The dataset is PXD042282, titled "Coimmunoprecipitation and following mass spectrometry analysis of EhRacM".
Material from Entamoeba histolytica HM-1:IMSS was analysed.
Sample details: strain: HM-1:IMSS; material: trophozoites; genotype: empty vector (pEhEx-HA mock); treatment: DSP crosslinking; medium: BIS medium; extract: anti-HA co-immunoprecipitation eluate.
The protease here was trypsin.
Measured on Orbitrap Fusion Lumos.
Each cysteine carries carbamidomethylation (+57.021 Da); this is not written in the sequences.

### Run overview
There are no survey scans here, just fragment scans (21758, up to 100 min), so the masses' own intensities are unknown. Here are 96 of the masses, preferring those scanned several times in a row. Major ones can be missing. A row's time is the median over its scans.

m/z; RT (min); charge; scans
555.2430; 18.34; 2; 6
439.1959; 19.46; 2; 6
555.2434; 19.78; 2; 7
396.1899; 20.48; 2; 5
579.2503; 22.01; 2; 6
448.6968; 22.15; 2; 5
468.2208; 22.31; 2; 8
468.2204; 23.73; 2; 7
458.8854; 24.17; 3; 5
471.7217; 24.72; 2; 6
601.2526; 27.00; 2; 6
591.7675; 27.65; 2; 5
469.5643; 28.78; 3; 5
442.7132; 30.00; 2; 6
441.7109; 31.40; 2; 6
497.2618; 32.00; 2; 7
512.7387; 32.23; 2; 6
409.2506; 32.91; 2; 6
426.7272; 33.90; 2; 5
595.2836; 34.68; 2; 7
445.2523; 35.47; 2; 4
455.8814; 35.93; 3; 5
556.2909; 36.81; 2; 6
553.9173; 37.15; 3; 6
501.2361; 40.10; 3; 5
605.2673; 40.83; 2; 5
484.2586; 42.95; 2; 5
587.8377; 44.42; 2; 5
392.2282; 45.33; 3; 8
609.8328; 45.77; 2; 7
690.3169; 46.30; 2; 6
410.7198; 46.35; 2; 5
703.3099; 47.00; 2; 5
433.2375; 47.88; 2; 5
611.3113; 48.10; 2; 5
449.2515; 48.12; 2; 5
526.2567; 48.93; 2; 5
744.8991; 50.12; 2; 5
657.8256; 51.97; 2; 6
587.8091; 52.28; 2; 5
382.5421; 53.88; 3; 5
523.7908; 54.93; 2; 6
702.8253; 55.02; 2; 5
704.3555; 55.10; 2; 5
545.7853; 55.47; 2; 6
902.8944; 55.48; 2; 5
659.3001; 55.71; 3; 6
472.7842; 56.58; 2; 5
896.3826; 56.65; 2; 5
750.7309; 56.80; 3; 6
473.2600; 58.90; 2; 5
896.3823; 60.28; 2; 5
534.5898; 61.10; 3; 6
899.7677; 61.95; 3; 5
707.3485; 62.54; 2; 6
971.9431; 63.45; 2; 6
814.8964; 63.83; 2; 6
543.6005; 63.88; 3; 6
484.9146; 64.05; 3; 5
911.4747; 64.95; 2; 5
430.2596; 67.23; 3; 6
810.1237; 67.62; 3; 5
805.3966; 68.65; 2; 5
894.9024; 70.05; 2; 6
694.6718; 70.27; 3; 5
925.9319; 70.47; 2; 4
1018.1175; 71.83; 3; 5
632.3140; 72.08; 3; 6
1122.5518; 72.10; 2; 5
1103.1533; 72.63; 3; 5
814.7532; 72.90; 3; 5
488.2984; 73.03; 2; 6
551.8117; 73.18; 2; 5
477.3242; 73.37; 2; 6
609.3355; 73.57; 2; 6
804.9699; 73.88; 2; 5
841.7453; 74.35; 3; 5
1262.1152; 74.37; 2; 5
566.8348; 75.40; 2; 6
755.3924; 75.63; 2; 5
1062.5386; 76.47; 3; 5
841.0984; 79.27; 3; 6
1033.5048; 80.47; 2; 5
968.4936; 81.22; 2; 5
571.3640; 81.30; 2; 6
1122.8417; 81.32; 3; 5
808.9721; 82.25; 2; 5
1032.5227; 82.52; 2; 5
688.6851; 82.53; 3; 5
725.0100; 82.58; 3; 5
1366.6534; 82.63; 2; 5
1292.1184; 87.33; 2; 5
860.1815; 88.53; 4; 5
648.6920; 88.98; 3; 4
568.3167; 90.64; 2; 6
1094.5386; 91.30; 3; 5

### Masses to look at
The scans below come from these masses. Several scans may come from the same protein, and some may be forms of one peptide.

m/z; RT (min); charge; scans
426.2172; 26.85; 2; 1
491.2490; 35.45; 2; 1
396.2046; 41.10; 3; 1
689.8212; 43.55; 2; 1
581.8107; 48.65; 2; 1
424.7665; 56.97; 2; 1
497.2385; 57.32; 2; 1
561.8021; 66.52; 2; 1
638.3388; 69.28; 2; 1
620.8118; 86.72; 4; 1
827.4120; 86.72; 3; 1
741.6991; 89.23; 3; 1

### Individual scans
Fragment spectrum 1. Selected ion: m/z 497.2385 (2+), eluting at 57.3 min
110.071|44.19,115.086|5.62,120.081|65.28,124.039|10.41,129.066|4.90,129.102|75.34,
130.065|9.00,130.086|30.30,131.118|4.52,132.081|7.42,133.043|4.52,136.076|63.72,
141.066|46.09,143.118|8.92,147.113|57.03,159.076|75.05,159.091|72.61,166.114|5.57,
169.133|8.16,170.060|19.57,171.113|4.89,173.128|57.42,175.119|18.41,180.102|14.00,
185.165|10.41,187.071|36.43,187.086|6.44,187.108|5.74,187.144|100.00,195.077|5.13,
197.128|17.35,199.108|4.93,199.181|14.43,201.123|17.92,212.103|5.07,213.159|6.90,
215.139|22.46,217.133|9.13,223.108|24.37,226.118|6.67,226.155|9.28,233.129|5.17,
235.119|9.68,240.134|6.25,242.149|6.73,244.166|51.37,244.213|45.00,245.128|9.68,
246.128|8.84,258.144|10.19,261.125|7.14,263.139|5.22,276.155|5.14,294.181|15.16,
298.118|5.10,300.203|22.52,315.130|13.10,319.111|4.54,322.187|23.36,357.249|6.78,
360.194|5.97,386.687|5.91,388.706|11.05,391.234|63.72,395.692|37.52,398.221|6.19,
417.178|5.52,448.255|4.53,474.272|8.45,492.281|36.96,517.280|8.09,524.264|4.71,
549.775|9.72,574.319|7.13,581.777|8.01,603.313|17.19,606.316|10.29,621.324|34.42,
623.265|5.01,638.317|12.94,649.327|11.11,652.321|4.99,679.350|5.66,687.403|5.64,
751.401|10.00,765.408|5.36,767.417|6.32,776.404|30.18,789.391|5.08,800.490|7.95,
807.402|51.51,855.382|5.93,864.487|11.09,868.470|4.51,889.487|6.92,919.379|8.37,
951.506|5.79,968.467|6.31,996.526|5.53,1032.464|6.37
Peak assignments: y1 +K at 147.113, y2 +F at 294.181, y3 +P at 391.234, y4 +T at 492.281, y5 +E at 621.324, y6 +W at 807.402, b2 +GE at 187.071, y1-H2O at 129.102, y1-NH3 at 130.086, y4-H2O at 474.272, y5-H2O at 603.313, y6-H2O at 789.391, y6-NH3^2 at 395.692, a2 at 159.076, internal-WET at 417.178, imm. F at 120.081, imm. W at 159.091
Peptide candidates:
1. GEWETPFK (prob. 99%)

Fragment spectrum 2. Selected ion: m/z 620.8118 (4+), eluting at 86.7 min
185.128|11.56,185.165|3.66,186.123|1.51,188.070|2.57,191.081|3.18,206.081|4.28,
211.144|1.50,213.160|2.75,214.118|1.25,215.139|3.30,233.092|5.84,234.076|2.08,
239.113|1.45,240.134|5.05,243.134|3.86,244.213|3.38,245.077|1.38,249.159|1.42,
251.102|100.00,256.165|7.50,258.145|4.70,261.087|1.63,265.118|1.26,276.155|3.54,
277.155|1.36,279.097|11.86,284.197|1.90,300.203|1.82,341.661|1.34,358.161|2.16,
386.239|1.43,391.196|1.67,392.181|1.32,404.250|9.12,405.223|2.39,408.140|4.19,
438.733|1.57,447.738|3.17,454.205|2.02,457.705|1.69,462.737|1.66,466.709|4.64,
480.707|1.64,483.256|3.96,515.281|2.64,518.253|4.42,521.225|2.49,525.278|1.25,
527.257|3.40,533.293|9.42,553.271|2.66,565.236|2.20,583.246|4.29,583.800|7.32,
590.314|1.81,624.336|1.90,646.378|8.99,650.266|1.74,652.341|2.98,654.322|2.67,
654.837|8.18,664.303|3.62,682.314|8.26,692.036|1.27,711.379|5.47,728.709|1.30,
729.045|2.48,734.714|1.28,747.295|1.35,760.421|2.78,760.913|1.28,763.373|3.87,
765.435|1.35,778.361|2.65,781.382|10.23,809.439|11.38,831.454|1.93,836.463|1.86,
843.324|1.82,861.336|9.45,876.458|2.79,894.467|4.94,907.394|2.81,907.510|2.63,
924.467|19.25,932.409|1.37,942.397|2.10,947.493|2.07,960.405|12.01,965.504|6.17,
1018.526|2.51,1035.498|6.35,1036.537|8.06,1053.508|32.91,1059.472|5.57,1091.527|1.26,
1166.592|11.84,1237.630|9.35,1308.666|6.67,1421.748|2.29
Peak assignments: y2 +EK at 276.155, y3 +K at 404.250, y4 +E at 533.293, y5 +L at 646.378, y6 +Y at 809.439, y6^2 at 405.223, y7 +D at 924.467, y7^2 at 462.737, y8 +E at 1053.508, y8^2 at 527.257, y9 +I at 1166.592, y9^2 at 583.800, y10 +A at 1237.630, y11 +A at 1308.666, y11^2 at 654.837, y12 +L at 1421.748, y12^2 at 711.379, y13^2 +V at 760.913, y16^3 +HNV at 624.336, y19^3 +ETT at 734.714, b2 +DY at 279.097, b3 +E at 408.140, b6 +TTH at 747.295, b7 +N at 861.336, b8 +V at 960.405, b8^2 at 480.707, b9 +V at 1059.472, y2-H2O at 258.145, y3-H2O at 386.239, y4-H2O at 515.281, y8-H2O at 1035.498, y8-H2O^2 at 518.253, b2-H2O at 261.087, b7-H2O at 843.324, b8-H2O at 942.397, a2 at 251.102, a8 at 932.409, internal-LA at 185.128, internal-VL-CO at 185.165, internal-NV-CO at 186.123, internal-VL at 213.160, internal-NV at 214.118, internal-IE-CO at 215.139, internal-TH at 239.113, internal-IE at 243.134, internal-ED at 245.077, internal-YL-CO at 249.159, internal-LAA at 256.165, internal-YL at 277.155, internal-VLA at 284.197, internal-IED at 358.161, internal-DYL at 392.181, internal-TTHN at 454.205, internal-IEDY at 521.225
Peptide candidates:
1. DYETTHNVVLAAIEDYLEKEK (prob. 99%)

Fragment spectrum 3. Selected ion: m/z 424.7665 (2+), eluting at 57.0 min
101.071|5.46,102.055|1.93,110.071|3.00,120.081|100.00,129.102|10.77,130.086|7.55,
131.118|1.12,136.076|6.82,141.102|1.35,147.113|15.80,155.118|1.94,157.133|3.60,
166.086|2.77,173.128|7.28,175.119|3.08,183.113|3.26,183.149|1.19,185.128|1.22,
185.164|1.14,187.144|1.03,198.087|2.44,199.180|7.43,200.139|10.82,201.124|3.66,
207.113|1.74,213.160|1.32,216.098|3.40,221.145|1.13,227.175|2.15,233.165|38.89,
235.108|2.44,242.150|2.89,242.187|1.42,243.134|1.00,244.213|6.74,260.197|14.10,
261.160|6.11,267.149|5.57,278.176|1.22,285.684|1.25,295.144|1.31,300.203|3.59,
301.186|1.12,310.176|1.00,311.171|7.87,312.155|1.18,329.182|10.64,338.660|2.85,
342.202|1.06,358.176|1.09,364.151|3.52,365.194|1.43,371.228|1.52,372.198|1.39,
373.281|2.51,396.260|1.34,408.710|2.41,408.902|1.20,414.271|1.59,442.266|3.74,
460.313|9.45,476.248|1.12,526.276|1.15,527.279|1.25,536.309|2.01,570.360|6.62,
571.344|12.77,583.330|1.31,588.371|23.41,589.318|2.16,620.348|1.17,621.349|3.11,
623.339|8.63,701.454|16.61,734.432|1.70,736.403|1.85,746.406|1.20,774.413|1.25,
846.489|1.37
Peak assignments: y1 +K at 147.113, y2 +I at 260.197, y3 +I at 373.281, y4 +S at 460.313, y5 +Q at 588.371, y6 +L at 701.454, b2 +FL at 261.160, b4 +QS at 476.248, y1-H2O at 129.102, y1-NH3 at 130.086, y2-H2O at 242.187, y5-H2O at 570.360, y5-NH3 at 571.344, y5-H2O^2 at 285.684, a2 at 233.165, internal-SI-CO at 173.128, internal-SI-H2O at 183.113, internal-QS-H2O at 198.087, internal-II-CO at 199.180, internal-SI at 201.124, internal-QS at 216.098, internal-II at 227.175, internal-LQ at 242.150, internal-LQS-H2O at 311.171, internal-LQS at 329.182, internal-LQSI at 442.266, imm. Q at 101.071, imm. F at 120.081
Peptide candidates:
1. FLQSIIK (prob. 99%)

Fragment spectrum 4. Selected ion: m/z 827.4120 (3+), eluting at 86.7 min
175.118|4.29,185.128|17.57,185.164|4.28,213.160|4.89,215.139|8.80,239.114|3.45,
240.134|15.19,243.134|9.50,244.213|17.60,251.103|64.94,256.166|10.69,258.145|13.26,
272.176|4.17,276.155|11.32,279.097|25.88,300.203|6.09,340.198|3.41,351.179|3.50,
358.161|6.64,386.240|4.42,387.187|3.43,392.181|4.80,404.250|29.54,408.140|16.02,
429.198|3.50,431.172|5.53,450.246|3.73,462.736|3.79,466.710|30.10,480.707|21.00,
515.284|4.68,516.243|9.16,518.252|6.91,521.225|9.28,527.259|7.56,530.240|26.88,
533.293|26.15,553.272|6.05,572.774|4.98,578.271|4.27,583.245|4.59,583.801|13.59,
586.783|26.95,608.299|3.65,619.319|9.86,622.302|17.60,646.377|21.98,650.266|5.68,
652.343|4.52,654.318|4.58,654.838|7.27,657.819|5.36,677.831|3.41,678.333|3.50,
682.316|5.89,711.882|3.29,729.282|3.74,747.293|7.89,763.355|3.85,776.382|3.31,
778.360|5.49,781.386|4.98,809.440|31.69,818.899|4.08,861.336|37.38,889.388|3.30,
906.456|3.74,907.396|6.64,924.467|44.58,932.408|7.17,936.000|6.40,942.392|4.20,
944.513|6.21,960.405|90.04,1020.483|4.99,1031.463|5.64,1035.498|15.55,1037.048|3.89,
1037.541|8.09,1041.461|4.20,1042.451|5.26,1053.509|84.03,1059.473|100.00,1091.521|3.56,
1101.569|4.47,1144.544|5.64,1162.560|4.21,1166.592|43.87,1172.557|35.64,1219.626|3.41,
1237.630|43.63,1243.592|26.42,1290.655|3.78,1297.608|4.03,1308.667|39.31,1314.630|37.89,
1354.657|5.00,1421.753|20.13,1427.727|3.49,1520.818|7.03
The same neutral mass as scan 2, at another charge and at about the same time. Shared peaks include scan 2's y8, y8^2, y9, y9^2, y10, y11, y11^2 and y12.
Peak assignments: y2 +EK at 276.155, y3 +K at 404.250, y4 +E at 533.293, y5 +L at 646.377, y6 +Y at 809.440, y7 +D at 924.467, y7^2 at 462.736, y8 +E at 1053.509, y8^2 at 527.259, y9 +I at 1166.592, y9^2 at 583.801, y10 +A at 1237.630, y10^2 at 619.319, y11 +A at 1308.667, y11^2 at 654.838, y12 +L at 1421.753, y13 +V at 1520.818, y16^2 +HNV at 936.000, y18^2 +TT at 1037.048, y19^2 +E at 1101.569, b2 +DY at 279.097, b3 +E at 408.140, b6 +TTH at 747.293, b7 +N at 861.336, b7^2 at 431.172, b8 +V at 960.405, b8^2 at 480.707, b9 +V at 1059.473, b9^2 at 530.240, b10 +L at 1172.557, b10^2 at 586.783, b11 +A at 1243.592, b11^2 at 622.302, b12 +A at 1314.630, b12^2 at 657.819, b13 +I at 1427.727, y2-H2O at 258.145, y3-H2O at 386.240, y4-H2O at 515.284, y7-H2O at 906.456, y8-H2O at 1035.498, y8-H2O^2 at 518.252, y10-H2O at 1219.626, y11-H2O at 1290.655, b6-H2O at 729.282, b8-H2O at 942.392, b9-H2O at 1041.461, b9-NH3 at 1042.451, b10-NH3^2 at 578.271, b12-NH3 at 1297.608, a2 at 251.103, a8 at 932.408, internal-LA at 185.128, internal-VL-CO at 185.164, internal-VL at 213.160, internal-IE-CO at 215.139, internal-TH at 239.114, internal-IE at 243.134, internal-LAA at 256.166, internal-HNV at 351.179, internal-IED at 358.161, internal-EKE at 387.187, internal-DYL at 392.181, internal-AIED at 429.198, internal-HNVV at 450.246, internal-IEDY at 521.225, y18^2 iso1 at 1037.541
Peptide candidates:
1. DYETTHNVVLAAIEDYLEKEK (prob. 99%)

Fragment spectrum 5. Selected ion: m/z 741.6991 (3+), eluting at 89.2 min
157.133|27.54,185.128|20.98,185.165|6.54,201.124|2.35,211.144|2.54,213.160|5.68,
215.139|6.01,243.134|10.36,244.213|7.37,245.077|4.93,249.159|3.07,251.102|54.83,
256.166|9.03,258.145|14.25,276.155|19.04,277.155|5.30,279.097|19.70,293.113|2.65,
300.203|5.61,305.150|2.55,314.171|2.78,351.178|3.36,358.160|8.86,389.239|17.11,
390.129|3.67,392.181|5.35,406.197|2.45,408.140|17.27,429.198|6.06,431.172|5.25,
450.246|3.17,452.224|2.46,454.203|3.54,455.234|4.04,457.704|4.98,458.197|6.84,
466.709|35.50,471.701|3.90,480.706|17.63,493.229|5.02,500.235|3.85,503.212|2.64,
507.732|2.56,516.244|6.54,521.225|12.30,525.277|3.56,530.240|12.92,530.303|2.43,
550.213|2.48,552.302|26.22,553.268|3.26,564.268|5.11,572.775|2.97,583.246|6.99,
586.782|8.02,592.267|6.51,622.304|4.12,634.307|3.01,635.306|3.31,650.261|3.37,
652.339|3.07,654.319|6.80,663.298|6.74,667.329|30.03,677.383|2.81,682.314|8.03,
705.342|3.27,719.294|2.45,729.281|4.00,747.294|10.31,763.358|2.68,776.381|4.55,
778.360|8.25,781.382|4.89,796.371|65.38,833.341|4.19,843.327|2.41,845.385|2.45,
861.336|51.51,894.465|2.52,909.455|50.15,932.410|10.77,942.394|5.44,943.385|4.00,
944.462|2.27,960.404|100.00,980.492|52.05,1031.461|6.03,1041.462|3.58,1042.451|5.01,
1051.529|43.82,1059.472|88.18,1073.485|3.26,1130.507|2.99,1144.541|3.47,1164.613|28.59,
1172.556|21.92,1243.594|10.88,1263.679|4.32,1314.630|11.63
Against scan 4, the neutral mass is about 257.14 Da lighter. Shared peaks include that scan's b9, b9^2, b10, b10^2, b11, b11^2, b12 and y2. Moved by the same mass: that scan's y5 to 389.239 (y3 here), y6 to 552.302 (y4 here), y7 to 667.329 (y5 here), y8 to 796.371 (y6 here), y9 to 909.455 (y7 here).
Peak assignments: y2 +EK at 276.155, y3 +L at 389.239, y4 +Y at 552.302, y5 +D at 667.329, y6 +E at 796.371, y7 +I at 909.455, y7^2 at 455.234, y8 +A at 980.492, y9 +A at 1051.529, y10 +L at 1164.613, y11 +V at 1263.679, b2 +DY at 279.097, b3 +E at 408.140, b6 +TTH at 747.294, b7 +N at 861.336, b7^2 at 431.172, b8 +V at 960.404, b8^2 at 480.706, b9 +V at 1059.472, b9^2 at 530.240, b10 +L at 1172.556, b10^2 at 586.782, b11 +A at 1243.594, b11^2 at 622.304, b12 +A at 1314.630, y2-H2O at 258.145, y6-H2O at 778.360, b3-H2O at 390.129, b6-H2O at 729.281, b7-H2O at 843.327, b8-H2O at 942.394, b8-NH3 at 943.385, b8-H2O^2 at 471.701, b9-H2O at 1041.462, b9-NH3 at 1042.451, a2 at 251.102, a6 at 719.294, a7 at 833.341, a8 at 932.410, internal-LA-CO at 157.133, internal-LA at 185.128, internal-VL-CO at 185.165, internal-VL at 213.160, internal-IE-CO at 215.139, internal-IE at 243.134, internal-ED at 245.077, internal-YL-CO at 249.159, internal-LAA at 256.166, internal-YL at 277.155, internal-YE at 293.113, internal-AIE at 314.171, internal-HNV at 351.178, internal-IED at 358.160, internal-DYL at 392.181, internal-YLE at 406.197, internal-AIED at 429.198, internal-HNVV at 450.246, internal-THNV at 452.224, internal-TTHN at 454.203, internal-IEDY at 521.225
Peptide candidates:
1. DYETTHNVVLAAIEDYLEK (prob. 99%)

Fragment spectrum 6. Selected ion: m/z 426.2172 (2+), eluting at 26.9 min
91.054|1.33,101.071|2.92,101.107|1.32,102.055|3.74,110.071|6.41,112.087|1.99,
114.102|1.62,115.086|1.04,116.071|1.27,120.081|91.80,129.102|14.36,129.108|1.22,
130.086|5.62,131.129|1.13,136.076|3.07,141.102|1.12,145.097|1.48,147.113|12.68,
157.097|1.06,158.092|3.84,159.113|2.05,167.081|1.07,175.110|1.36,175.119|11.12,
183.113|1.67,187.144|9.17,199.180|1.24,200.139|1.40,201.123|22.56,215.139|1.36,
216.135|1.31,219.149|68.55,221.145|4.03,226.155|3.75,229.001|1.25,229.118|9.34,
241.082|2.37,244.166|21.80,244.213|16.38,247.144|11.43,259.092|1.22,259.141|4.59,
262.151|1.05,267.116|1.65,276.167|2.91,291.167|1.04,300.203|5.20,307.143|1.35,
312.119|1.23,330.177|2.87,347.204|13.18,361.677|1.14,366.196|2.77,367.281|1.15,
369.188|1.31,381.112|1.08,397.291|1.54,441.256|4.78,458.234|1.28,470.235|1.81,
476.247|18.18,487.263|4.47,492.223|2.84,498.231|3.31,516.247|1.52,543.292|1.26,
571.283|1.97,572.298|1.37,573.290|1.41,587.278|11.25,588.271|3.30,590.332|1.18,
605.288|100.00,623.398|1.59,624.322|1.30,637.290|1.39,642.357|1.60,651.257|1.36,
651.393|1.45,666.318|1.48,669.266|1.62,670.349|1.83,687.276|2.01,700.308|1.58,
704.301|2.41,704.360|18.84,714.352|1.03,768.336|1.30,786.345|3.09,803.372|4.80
Peak assignments: y1 +R at 175.119, y2 +T at 276.167, y3 +A at 347.204, y4 +E at 476.247, y5 +E at 605.288, y6 +V at 704.360, b2 +FV at 247.144, y1-NH3 at 158.092, y2-NH3 at 259.141, y3-NH3 at 330.177, y4-H2O at 458.234, y5-H2O at 587.278, a2 at 219.149, internal-VE-CO at 201.123, internal-VE at 229.118, internal-EE-H2O at 241.082, internal-EE at 259.092, imm. E at 102.055, imm. R-NH3 at 112.087, imm. F at 120.081
Peptide candidates:
1. FVEEATR (prob. 99%)

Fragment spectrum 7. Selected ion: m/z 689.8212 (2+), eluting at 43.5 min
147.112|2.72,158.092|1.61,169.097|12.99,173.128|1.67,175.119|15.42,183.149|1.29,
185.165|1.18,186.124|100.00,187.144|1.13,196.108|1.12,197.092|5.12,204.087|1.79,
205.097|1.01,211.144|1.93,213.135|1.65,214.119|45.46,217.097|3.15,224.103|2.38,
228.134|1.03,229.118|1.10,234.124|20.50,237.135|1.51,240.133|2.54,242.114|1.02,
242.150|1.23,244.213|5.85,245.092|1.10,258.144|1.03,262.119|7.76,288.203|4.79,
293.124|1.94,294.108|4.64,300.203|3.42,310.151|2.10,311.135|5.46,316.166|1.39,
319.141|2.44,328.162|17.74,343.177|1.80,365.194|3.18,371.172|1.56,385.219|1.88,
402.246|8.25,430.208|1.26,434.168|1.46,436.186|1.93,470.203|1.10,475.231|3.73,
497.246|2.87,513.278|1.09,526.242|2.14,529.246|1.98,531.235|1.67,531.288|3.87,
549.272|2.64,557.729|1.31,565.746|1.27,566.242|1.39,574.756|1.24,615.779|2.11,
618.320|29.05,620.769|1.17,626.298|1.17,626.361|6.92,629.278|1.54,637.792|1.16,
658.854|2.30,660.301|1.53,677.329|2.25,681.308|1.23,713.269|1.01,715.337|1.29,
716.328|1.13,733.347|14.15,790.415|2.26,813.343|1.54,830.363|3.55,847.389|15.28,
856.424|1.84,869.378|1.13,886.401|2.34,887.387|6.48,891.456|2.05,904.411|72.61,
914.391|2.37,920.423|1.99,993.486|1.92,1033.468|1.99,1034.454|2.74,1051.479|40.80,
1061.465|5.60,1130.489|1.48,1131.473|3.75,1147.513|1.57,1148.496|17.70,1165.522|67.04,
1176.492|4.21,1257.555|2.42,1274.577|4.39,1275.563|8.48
Peak assignments: y1 +R at 175.119, y2 +I at 288.203, y3 +N at 402.246, y4 +E at 531.288, y5 +S at 618.320, y6 +D at 733.347, y7 +N at 847.389, y8 +G at 904.411, y9 +F at 1051.479, y9^2 at 526.242, y10 +N at 1165.522, b2 +NV at 214.119, b3 +N at 328.162, b4 +F at 475.231, y1-NH3 at 158.092, y3-NH3 at 385.219, y4-H2O at 513.278, y6-H2O at 715.337, y7-NH3 at 830.363, y8-H2O at 886.401, y8-NH3 at 887.387, y9-H2O at 1033.468, y9-NH3 at 1034.454, y10-H2O at 1147.513, y10-NH3 at 1148.496, y10-NH3^2 at 574.756, b2-H2O at 196.108, b2-NH3 at 197.092, b3-H2O at 310.151, b3-NH3 at 311.135, a2 at 186.124, precursor-NH3^2 at 681.308, internal-FG at 205.097, internal-NI at 228.134, internal-NF-CO at 234.124, internal-NF at 262.119, internal-NFG at 319.141, internal-FGND at 434.168
Peptide candidates:
1. NVNFGNDSENIR (prob. 99%)

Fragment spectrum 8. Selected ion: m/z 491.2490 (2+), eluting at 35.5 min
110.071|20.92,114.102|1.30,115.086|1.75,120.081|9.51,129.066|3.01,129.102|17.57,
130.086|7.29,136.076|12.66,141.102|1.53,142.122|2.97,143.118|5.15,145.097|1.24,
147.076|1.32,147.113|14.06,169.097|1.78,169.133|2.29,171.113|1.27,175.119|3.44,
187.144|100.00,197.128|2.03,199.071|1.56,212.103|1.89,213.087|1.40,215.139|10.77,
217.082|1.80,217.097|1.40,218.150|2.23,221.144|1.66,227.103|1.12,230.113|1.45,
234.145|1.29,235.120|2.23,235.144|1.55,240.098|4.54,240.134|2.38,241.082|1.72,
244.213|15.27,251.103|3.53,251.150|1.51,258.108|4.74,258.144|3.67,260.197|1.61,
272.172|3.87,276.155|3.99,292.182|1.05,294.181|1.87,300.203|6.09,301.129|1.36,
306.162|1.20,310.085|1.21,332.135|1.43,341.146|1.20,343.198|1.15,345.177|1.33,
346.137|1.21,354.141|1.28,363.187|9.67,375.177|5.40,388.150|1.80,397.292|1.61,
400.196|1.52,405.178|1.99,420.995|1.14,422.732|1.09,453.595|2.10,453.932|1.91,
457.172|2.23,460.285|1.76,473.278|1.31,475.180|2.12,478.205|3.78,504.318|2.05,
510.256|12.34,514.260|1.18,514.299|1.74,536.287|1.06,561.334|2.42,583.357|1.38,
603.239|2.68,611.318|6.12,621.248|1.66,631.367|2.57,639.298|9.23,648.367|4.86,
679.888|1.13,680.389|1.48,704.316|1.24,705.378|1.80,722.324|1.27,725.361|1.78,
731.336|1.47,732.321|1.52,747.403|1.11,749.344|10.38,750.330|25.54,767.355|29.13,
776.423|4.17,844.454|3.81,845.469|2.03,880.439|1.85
Peak assignments: y1 +K at 147.113, y2 +E at 276.155, y3 +S at 363.187, y4 +F at 510.256, y5 +E at 639.298, y6 +Q at 767.355, y7 +I at 880.439, b2 +TI at 215.139, b3 +Q at 343.198, y1-H2O at 129.102, y1-NH3 at 130.086, y2-H2O at 258.144, y3-H2O at 345.177, y6-H2O at 749.344, y6-NH3 at 750.330, y6-H2O^2 at 375.177, b2-H2O at 197.128, a2 at 187.144, internal-SE-H2O at 199.071, internal-SE at 217.082, internal-QE-CO at 230.113, internal-QE-H2O at 240.098, internal-QE at 258.108, internal-QEF at 405.178, imm. F at 120.081
Peptide candidates:
1. TIQEFSEK (prob. 99%)

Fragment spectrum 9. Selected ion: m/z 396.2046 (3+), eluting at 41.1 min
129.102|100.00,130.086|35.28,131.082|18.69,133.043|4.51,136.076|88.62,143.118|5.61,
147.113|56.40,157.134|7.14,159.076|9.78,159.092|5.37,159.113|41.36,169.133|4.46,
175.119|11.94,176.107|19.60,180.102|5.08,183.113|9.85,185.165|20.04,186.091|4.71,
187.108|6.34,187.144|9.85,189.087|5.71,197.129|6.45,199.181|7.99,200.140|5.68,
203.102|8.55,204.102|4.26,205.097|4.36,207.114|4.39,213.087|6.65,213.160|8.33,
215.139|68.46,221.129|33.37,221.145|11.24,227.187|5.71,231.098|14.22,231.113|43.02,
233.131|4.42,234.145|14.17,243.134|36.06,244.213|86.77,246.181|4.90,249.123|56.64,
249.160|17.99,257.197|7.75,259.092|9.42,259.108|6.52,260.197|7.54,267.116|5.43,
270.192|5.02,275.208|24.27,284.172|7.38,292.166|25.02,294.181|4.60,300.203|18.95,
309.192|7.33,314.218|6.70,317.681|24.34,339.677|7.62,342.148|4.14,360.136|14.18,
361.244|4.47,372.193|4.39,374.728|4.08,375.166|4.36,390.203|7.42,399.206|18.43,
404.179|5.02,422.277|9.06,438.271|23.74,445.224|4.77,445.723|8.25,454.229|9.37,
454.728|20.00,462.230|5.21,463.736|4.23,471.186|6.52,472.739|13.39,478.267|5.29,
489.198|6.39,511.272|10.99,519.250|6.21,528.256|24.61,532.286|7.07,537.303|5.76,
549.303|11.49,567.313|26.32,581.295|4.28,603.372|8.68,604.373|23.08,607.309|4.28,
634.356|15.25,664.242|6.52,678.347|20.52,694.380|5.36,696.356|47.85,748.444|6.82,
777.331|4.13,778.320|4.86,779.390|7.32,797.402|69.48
Peak assignments: y1 +K at 147.113, y2 +K at 275.208, y3 +Y at 438.271, y4 +E at 567.313, y5 +E at 696.356, y6 +T at 797.402, y6^2 at 399.206, y7^2 +F at 472.739, b2 +LE at 243.134, b3 +F at 390.203, y1-H2O at 129.102, y1-NH3 at 130.086, y2-H2O at 257.197, y4-H2O at 549.303, y5-H2O at 678.347, y5-H2O^2 at 339.677, y6-H2O at 779.390, y7-H2O^2 at 463.736, y8-H2O^2 at 528.256, b3-H2O at 372.193, a2 at 215.139, imm. Y at 136.076
Peptide candidates:
1. LEFTEEYKK (prob. 99%)

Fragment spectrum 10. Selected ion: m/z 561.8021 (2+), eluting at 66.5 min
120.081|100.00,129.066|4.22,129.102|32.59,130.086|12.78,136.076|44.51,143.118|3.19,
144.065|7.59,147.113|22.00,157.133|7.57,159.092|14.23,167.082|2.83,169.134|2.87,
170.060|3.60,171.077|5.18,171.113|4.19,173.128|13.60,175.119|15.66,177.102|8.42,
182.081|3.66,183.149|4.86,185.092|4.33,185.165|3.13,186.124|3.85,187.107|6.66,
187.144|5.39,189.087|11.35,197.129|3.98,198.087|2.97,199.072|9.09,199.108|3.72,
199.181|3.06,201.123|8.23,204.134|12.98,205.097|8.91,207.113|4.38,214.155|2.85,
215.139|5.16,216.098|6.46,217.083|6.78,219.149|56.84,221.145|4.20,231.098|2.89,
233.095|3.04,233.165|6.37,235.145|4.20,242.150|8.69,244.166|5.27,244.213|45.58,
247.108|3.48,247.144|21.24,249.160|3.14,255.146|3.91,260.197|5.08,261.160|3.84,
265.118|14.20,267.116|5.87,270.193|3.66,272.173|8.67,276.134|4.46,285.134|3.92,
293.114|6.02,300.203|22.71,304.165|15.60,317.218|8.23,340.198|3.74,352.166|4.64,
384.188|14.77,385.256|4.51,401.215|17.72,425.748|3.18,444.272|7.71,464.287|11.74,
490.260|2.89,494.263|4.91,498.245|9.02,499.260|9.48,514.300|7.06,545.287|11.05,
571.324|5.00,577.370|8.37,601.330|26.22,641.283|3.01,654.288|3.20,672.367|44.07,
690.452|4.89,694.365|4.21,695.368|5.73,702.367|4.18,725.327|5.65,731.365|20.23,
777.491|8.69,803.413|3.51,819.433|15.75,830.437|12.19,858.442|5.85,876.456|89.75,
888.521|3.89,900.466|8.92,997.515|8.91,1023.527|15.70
Peak assignments: y1 +R at 175.119, y3 +PE at 401.215, y4 +I at 514.300, y5 +S at 601.330, y6 +A at 672.367, y8 +GF at 876.456, y9 +F at 1023.527, b2 +VF at 247.144, b3 +G at 304.165, b8 at 819.433, y3-NH3 at 384.188, y8-H2O at 858.442, a2 at 219.149, internal-GFA at 276.134, internal-FGF at 352.166, imm. F at 120.081
Peptide candidates:
1. VFGFASIPER (prob. 99%)

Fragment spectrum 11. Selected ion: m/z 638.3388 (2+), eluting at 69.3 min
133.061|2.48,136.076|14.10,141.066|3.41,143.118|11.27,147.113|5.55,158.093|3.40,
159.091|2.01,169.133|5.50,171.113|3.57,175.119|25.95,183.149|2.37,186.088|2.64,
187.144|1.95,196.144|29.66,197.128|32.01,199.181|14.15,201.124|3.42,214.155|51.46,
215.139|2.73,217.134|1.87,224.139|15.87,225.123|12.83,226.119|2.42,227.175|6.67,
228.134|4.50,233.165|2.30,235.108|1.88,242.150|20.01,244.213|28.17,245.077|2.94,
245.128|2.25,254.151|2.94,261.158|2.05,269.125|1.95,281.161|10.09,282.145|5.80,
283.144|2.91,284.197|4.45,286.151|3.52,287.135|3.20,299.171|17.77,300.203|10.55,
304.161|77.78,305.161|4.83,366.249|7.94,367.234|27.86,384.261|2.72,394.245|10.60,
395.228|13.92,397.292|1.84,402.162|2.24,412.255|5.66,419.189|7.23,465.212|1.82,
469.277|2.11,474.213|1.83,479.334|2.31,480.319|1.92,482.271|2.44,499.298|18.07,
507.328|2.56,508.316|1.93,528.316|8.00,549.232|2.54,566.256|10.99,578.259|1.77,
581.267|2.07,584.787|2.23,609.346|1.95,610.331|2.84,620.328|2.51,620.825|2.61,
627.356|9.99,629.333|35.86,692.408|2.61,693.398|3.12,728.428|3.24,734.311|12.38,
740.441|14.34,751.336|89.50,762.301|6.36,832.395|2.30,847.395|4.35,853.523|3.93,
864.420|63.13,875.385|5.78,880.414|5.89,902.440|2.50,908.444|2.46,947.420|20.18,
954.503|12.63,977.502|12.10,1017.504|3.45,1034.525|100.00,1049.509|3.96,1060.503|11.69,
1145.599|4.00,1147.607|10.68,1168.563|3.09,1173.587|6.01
Peak assignments: y1 +R at 175.119, y2 +E at 304.161, y3 +D at 419.189, y4 +F at 566.256, y6 +NA at 751.336, y7 +I at 864.420, y8 +L at 977.502, y9 +G at 1034.525, y10 +L at 1147.607, b2 +QL at 242.150, b3 +G at 299.171, b4 +L at 412.255, y1-NH3 at 158.093, y2-H2O at 286.151, y2-NH3 at 287.135, y3-NH3 at 402.162, y4-NH3 at 549.232, y6-NH3 at 734.311, y7-NH3 at 847.395, y9-NH3 at 1017.504, b2-H2O at 224.139, b2-NH3 at 225.123, b3-H2O at 281.161, b3-NH3 at 282.145, b4-H2O at 394.245, b4-NH3 at 395.228, b5-H2O at 507.328, b5-NH3 at 508.316, b7-H2O at 692.408, b7-NH3 at 693.398, b9-H2O at 954.503, a2 at 214.155, a4 at 384.261, precursor-H2O^2 at 629.333, internal-LG-CO at 143.118, internal-LG at 171.113, internal-NA at 186.088, internal-LI-CO at 199.181, internal-LI at 227.175, internal-IN at 228.134, internal-DE at 245.077, internal-LGL at 284.197
Peptide candidates:
1. QLGLINAFDER (prob. 99%)

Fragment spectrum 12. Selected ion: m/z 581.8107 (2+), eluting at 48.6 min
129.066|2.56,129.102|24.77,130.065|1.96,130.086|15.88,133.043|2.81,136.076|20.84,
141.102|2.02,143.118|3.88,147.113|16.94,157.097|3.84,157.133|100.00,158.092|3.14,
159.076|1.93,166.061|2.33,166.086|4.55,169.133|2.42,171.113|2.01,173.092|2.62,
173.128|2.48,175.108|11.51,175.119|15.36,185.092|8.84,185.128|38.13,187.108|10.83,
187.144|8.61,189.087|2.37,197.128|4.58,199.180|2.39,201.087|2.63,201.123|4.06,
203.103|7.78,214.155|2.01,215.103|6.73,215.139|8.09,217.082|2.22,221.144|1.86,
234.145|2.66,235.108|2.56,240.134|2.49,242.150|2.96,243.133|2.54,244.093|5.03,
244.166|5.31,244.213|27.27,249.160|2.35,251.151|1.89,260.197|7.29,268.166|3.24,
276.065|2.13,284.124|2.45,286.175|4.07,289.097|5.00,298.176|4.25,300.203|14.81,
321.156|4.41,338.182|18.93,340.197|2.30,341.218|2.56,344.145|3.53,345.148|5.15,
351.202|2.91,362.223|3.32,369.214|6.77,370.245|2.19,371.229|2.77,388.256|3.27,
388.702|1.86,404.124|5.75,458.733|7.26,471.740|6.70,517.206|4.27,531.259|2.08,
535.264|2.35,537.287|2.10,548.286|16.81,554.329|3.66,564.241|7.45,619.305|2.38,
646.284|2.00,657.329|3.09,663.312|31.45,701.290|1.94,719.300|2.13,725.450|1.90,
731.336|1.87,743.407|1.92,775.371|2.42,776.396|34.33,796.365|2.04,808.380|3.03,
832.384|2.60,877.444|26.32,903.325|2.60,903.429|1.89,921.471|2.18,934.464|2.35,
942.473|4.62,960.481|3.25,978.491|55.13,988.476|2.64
Peak assignments: y1 +K at 147.113, y2 +L at 260.197, y3 +Q at 388.256, y4 +C at 548.286, y5 +D at 663.312, y6 +L at 776.396, y6^2 at 388.702, y7 +T at 877.444, y8 +T at 978.491, b2 +AI at 185.128, b3 +T at 286.175, b7 at 775.371, b8 +Q at 903.429, y1-H2O at 129.102, y1-NH3 at 130.086, y3-H2O at 370.245, y3-NH3 at 371.229, y4-NH3 at 531.259, y5-NH3 at 646.284, y8-H2O at 960.481, y9-H2O^2 at 537.287, b3-H2O at 268.166, b4-H2O at 369.214, a2 at 157.133, internal-TT-CO at 175.108, internal-TT-H2O at 185.092, internal-IT-CO at 187.144, internal-IT-H2O at 197.128, internal-TT at 203.103, internal-QL-CO at 214.155, internal-IT at 215.139, internal-QL at 242.150, internal-DC at 276.065, internal-CQ at 289.097, internal-DCQ at 404.124, internal-LDCQ at 517.206, imm. C(cam) at 133.043
Peptide candidates:
1. AITTLDCQLK (prob. 99%)

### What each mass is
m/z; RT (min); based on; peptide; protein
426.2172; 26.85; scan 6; FVEEATR; Serine protease inhibitor, putative (C4M4Y1)
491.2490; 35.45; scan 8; TIQEFSEK; Serine protease inhibitor, putative (C4M4Y1)
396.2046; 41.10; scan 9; LEFTEEYKK; Serine protease inhibitor, putative (C4M4Y1)
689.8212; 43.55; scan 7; NVNFGNDSENIR; Serine protease inhibitor, putative (C4M4Y1)
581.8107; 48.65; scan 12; AITTLDCQLK; Serine protease inhibitor, putative (C4M4Y1)
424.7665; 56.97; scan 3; FLQSIIK; Serine protease inhibitor, putative (C4M4Y1)
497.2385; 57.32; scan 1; GEWETPFK; Serine protease inhibitor, putative (C4M4Y1)
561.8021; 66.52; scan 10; VFGFASIPER; Serine protease inhibitor, putative (C4M4Y1)
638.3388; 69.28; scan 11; QLGLINAFDER; Serine protease inhibitor, putative (C4M4Y1)
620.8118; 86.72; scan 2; DYETTHNVVLAAIEDYLEKEK; small monomeric GTPase (B1N5I9)
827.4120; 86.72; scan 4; DYETTHNVVLAAIEDYLEKEK; small monomeric GTPase (B1N5I9)
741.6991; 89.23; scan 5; DYETTHNVVLAAIEDYLEK; small monomeric GTPase (B1N5I9)

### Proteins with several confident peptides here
- Scans 1, 3, 6, 7, 8, 9, 10, 11 and 12: 9 peptides of Serine protease inhibitor, putative (EHI_119330, C4M4Y1). These scans cover residues 61-70, 75-81, 103-133, 139-145, 173-180, 251-258 and 280-290 of its 371 residues.
- Scans 2, 4 and 5: 2 peptides of small monomeric GTPase (EHI_013650, B1N5I9). These scans cover residues 159-179 of its 239 residues.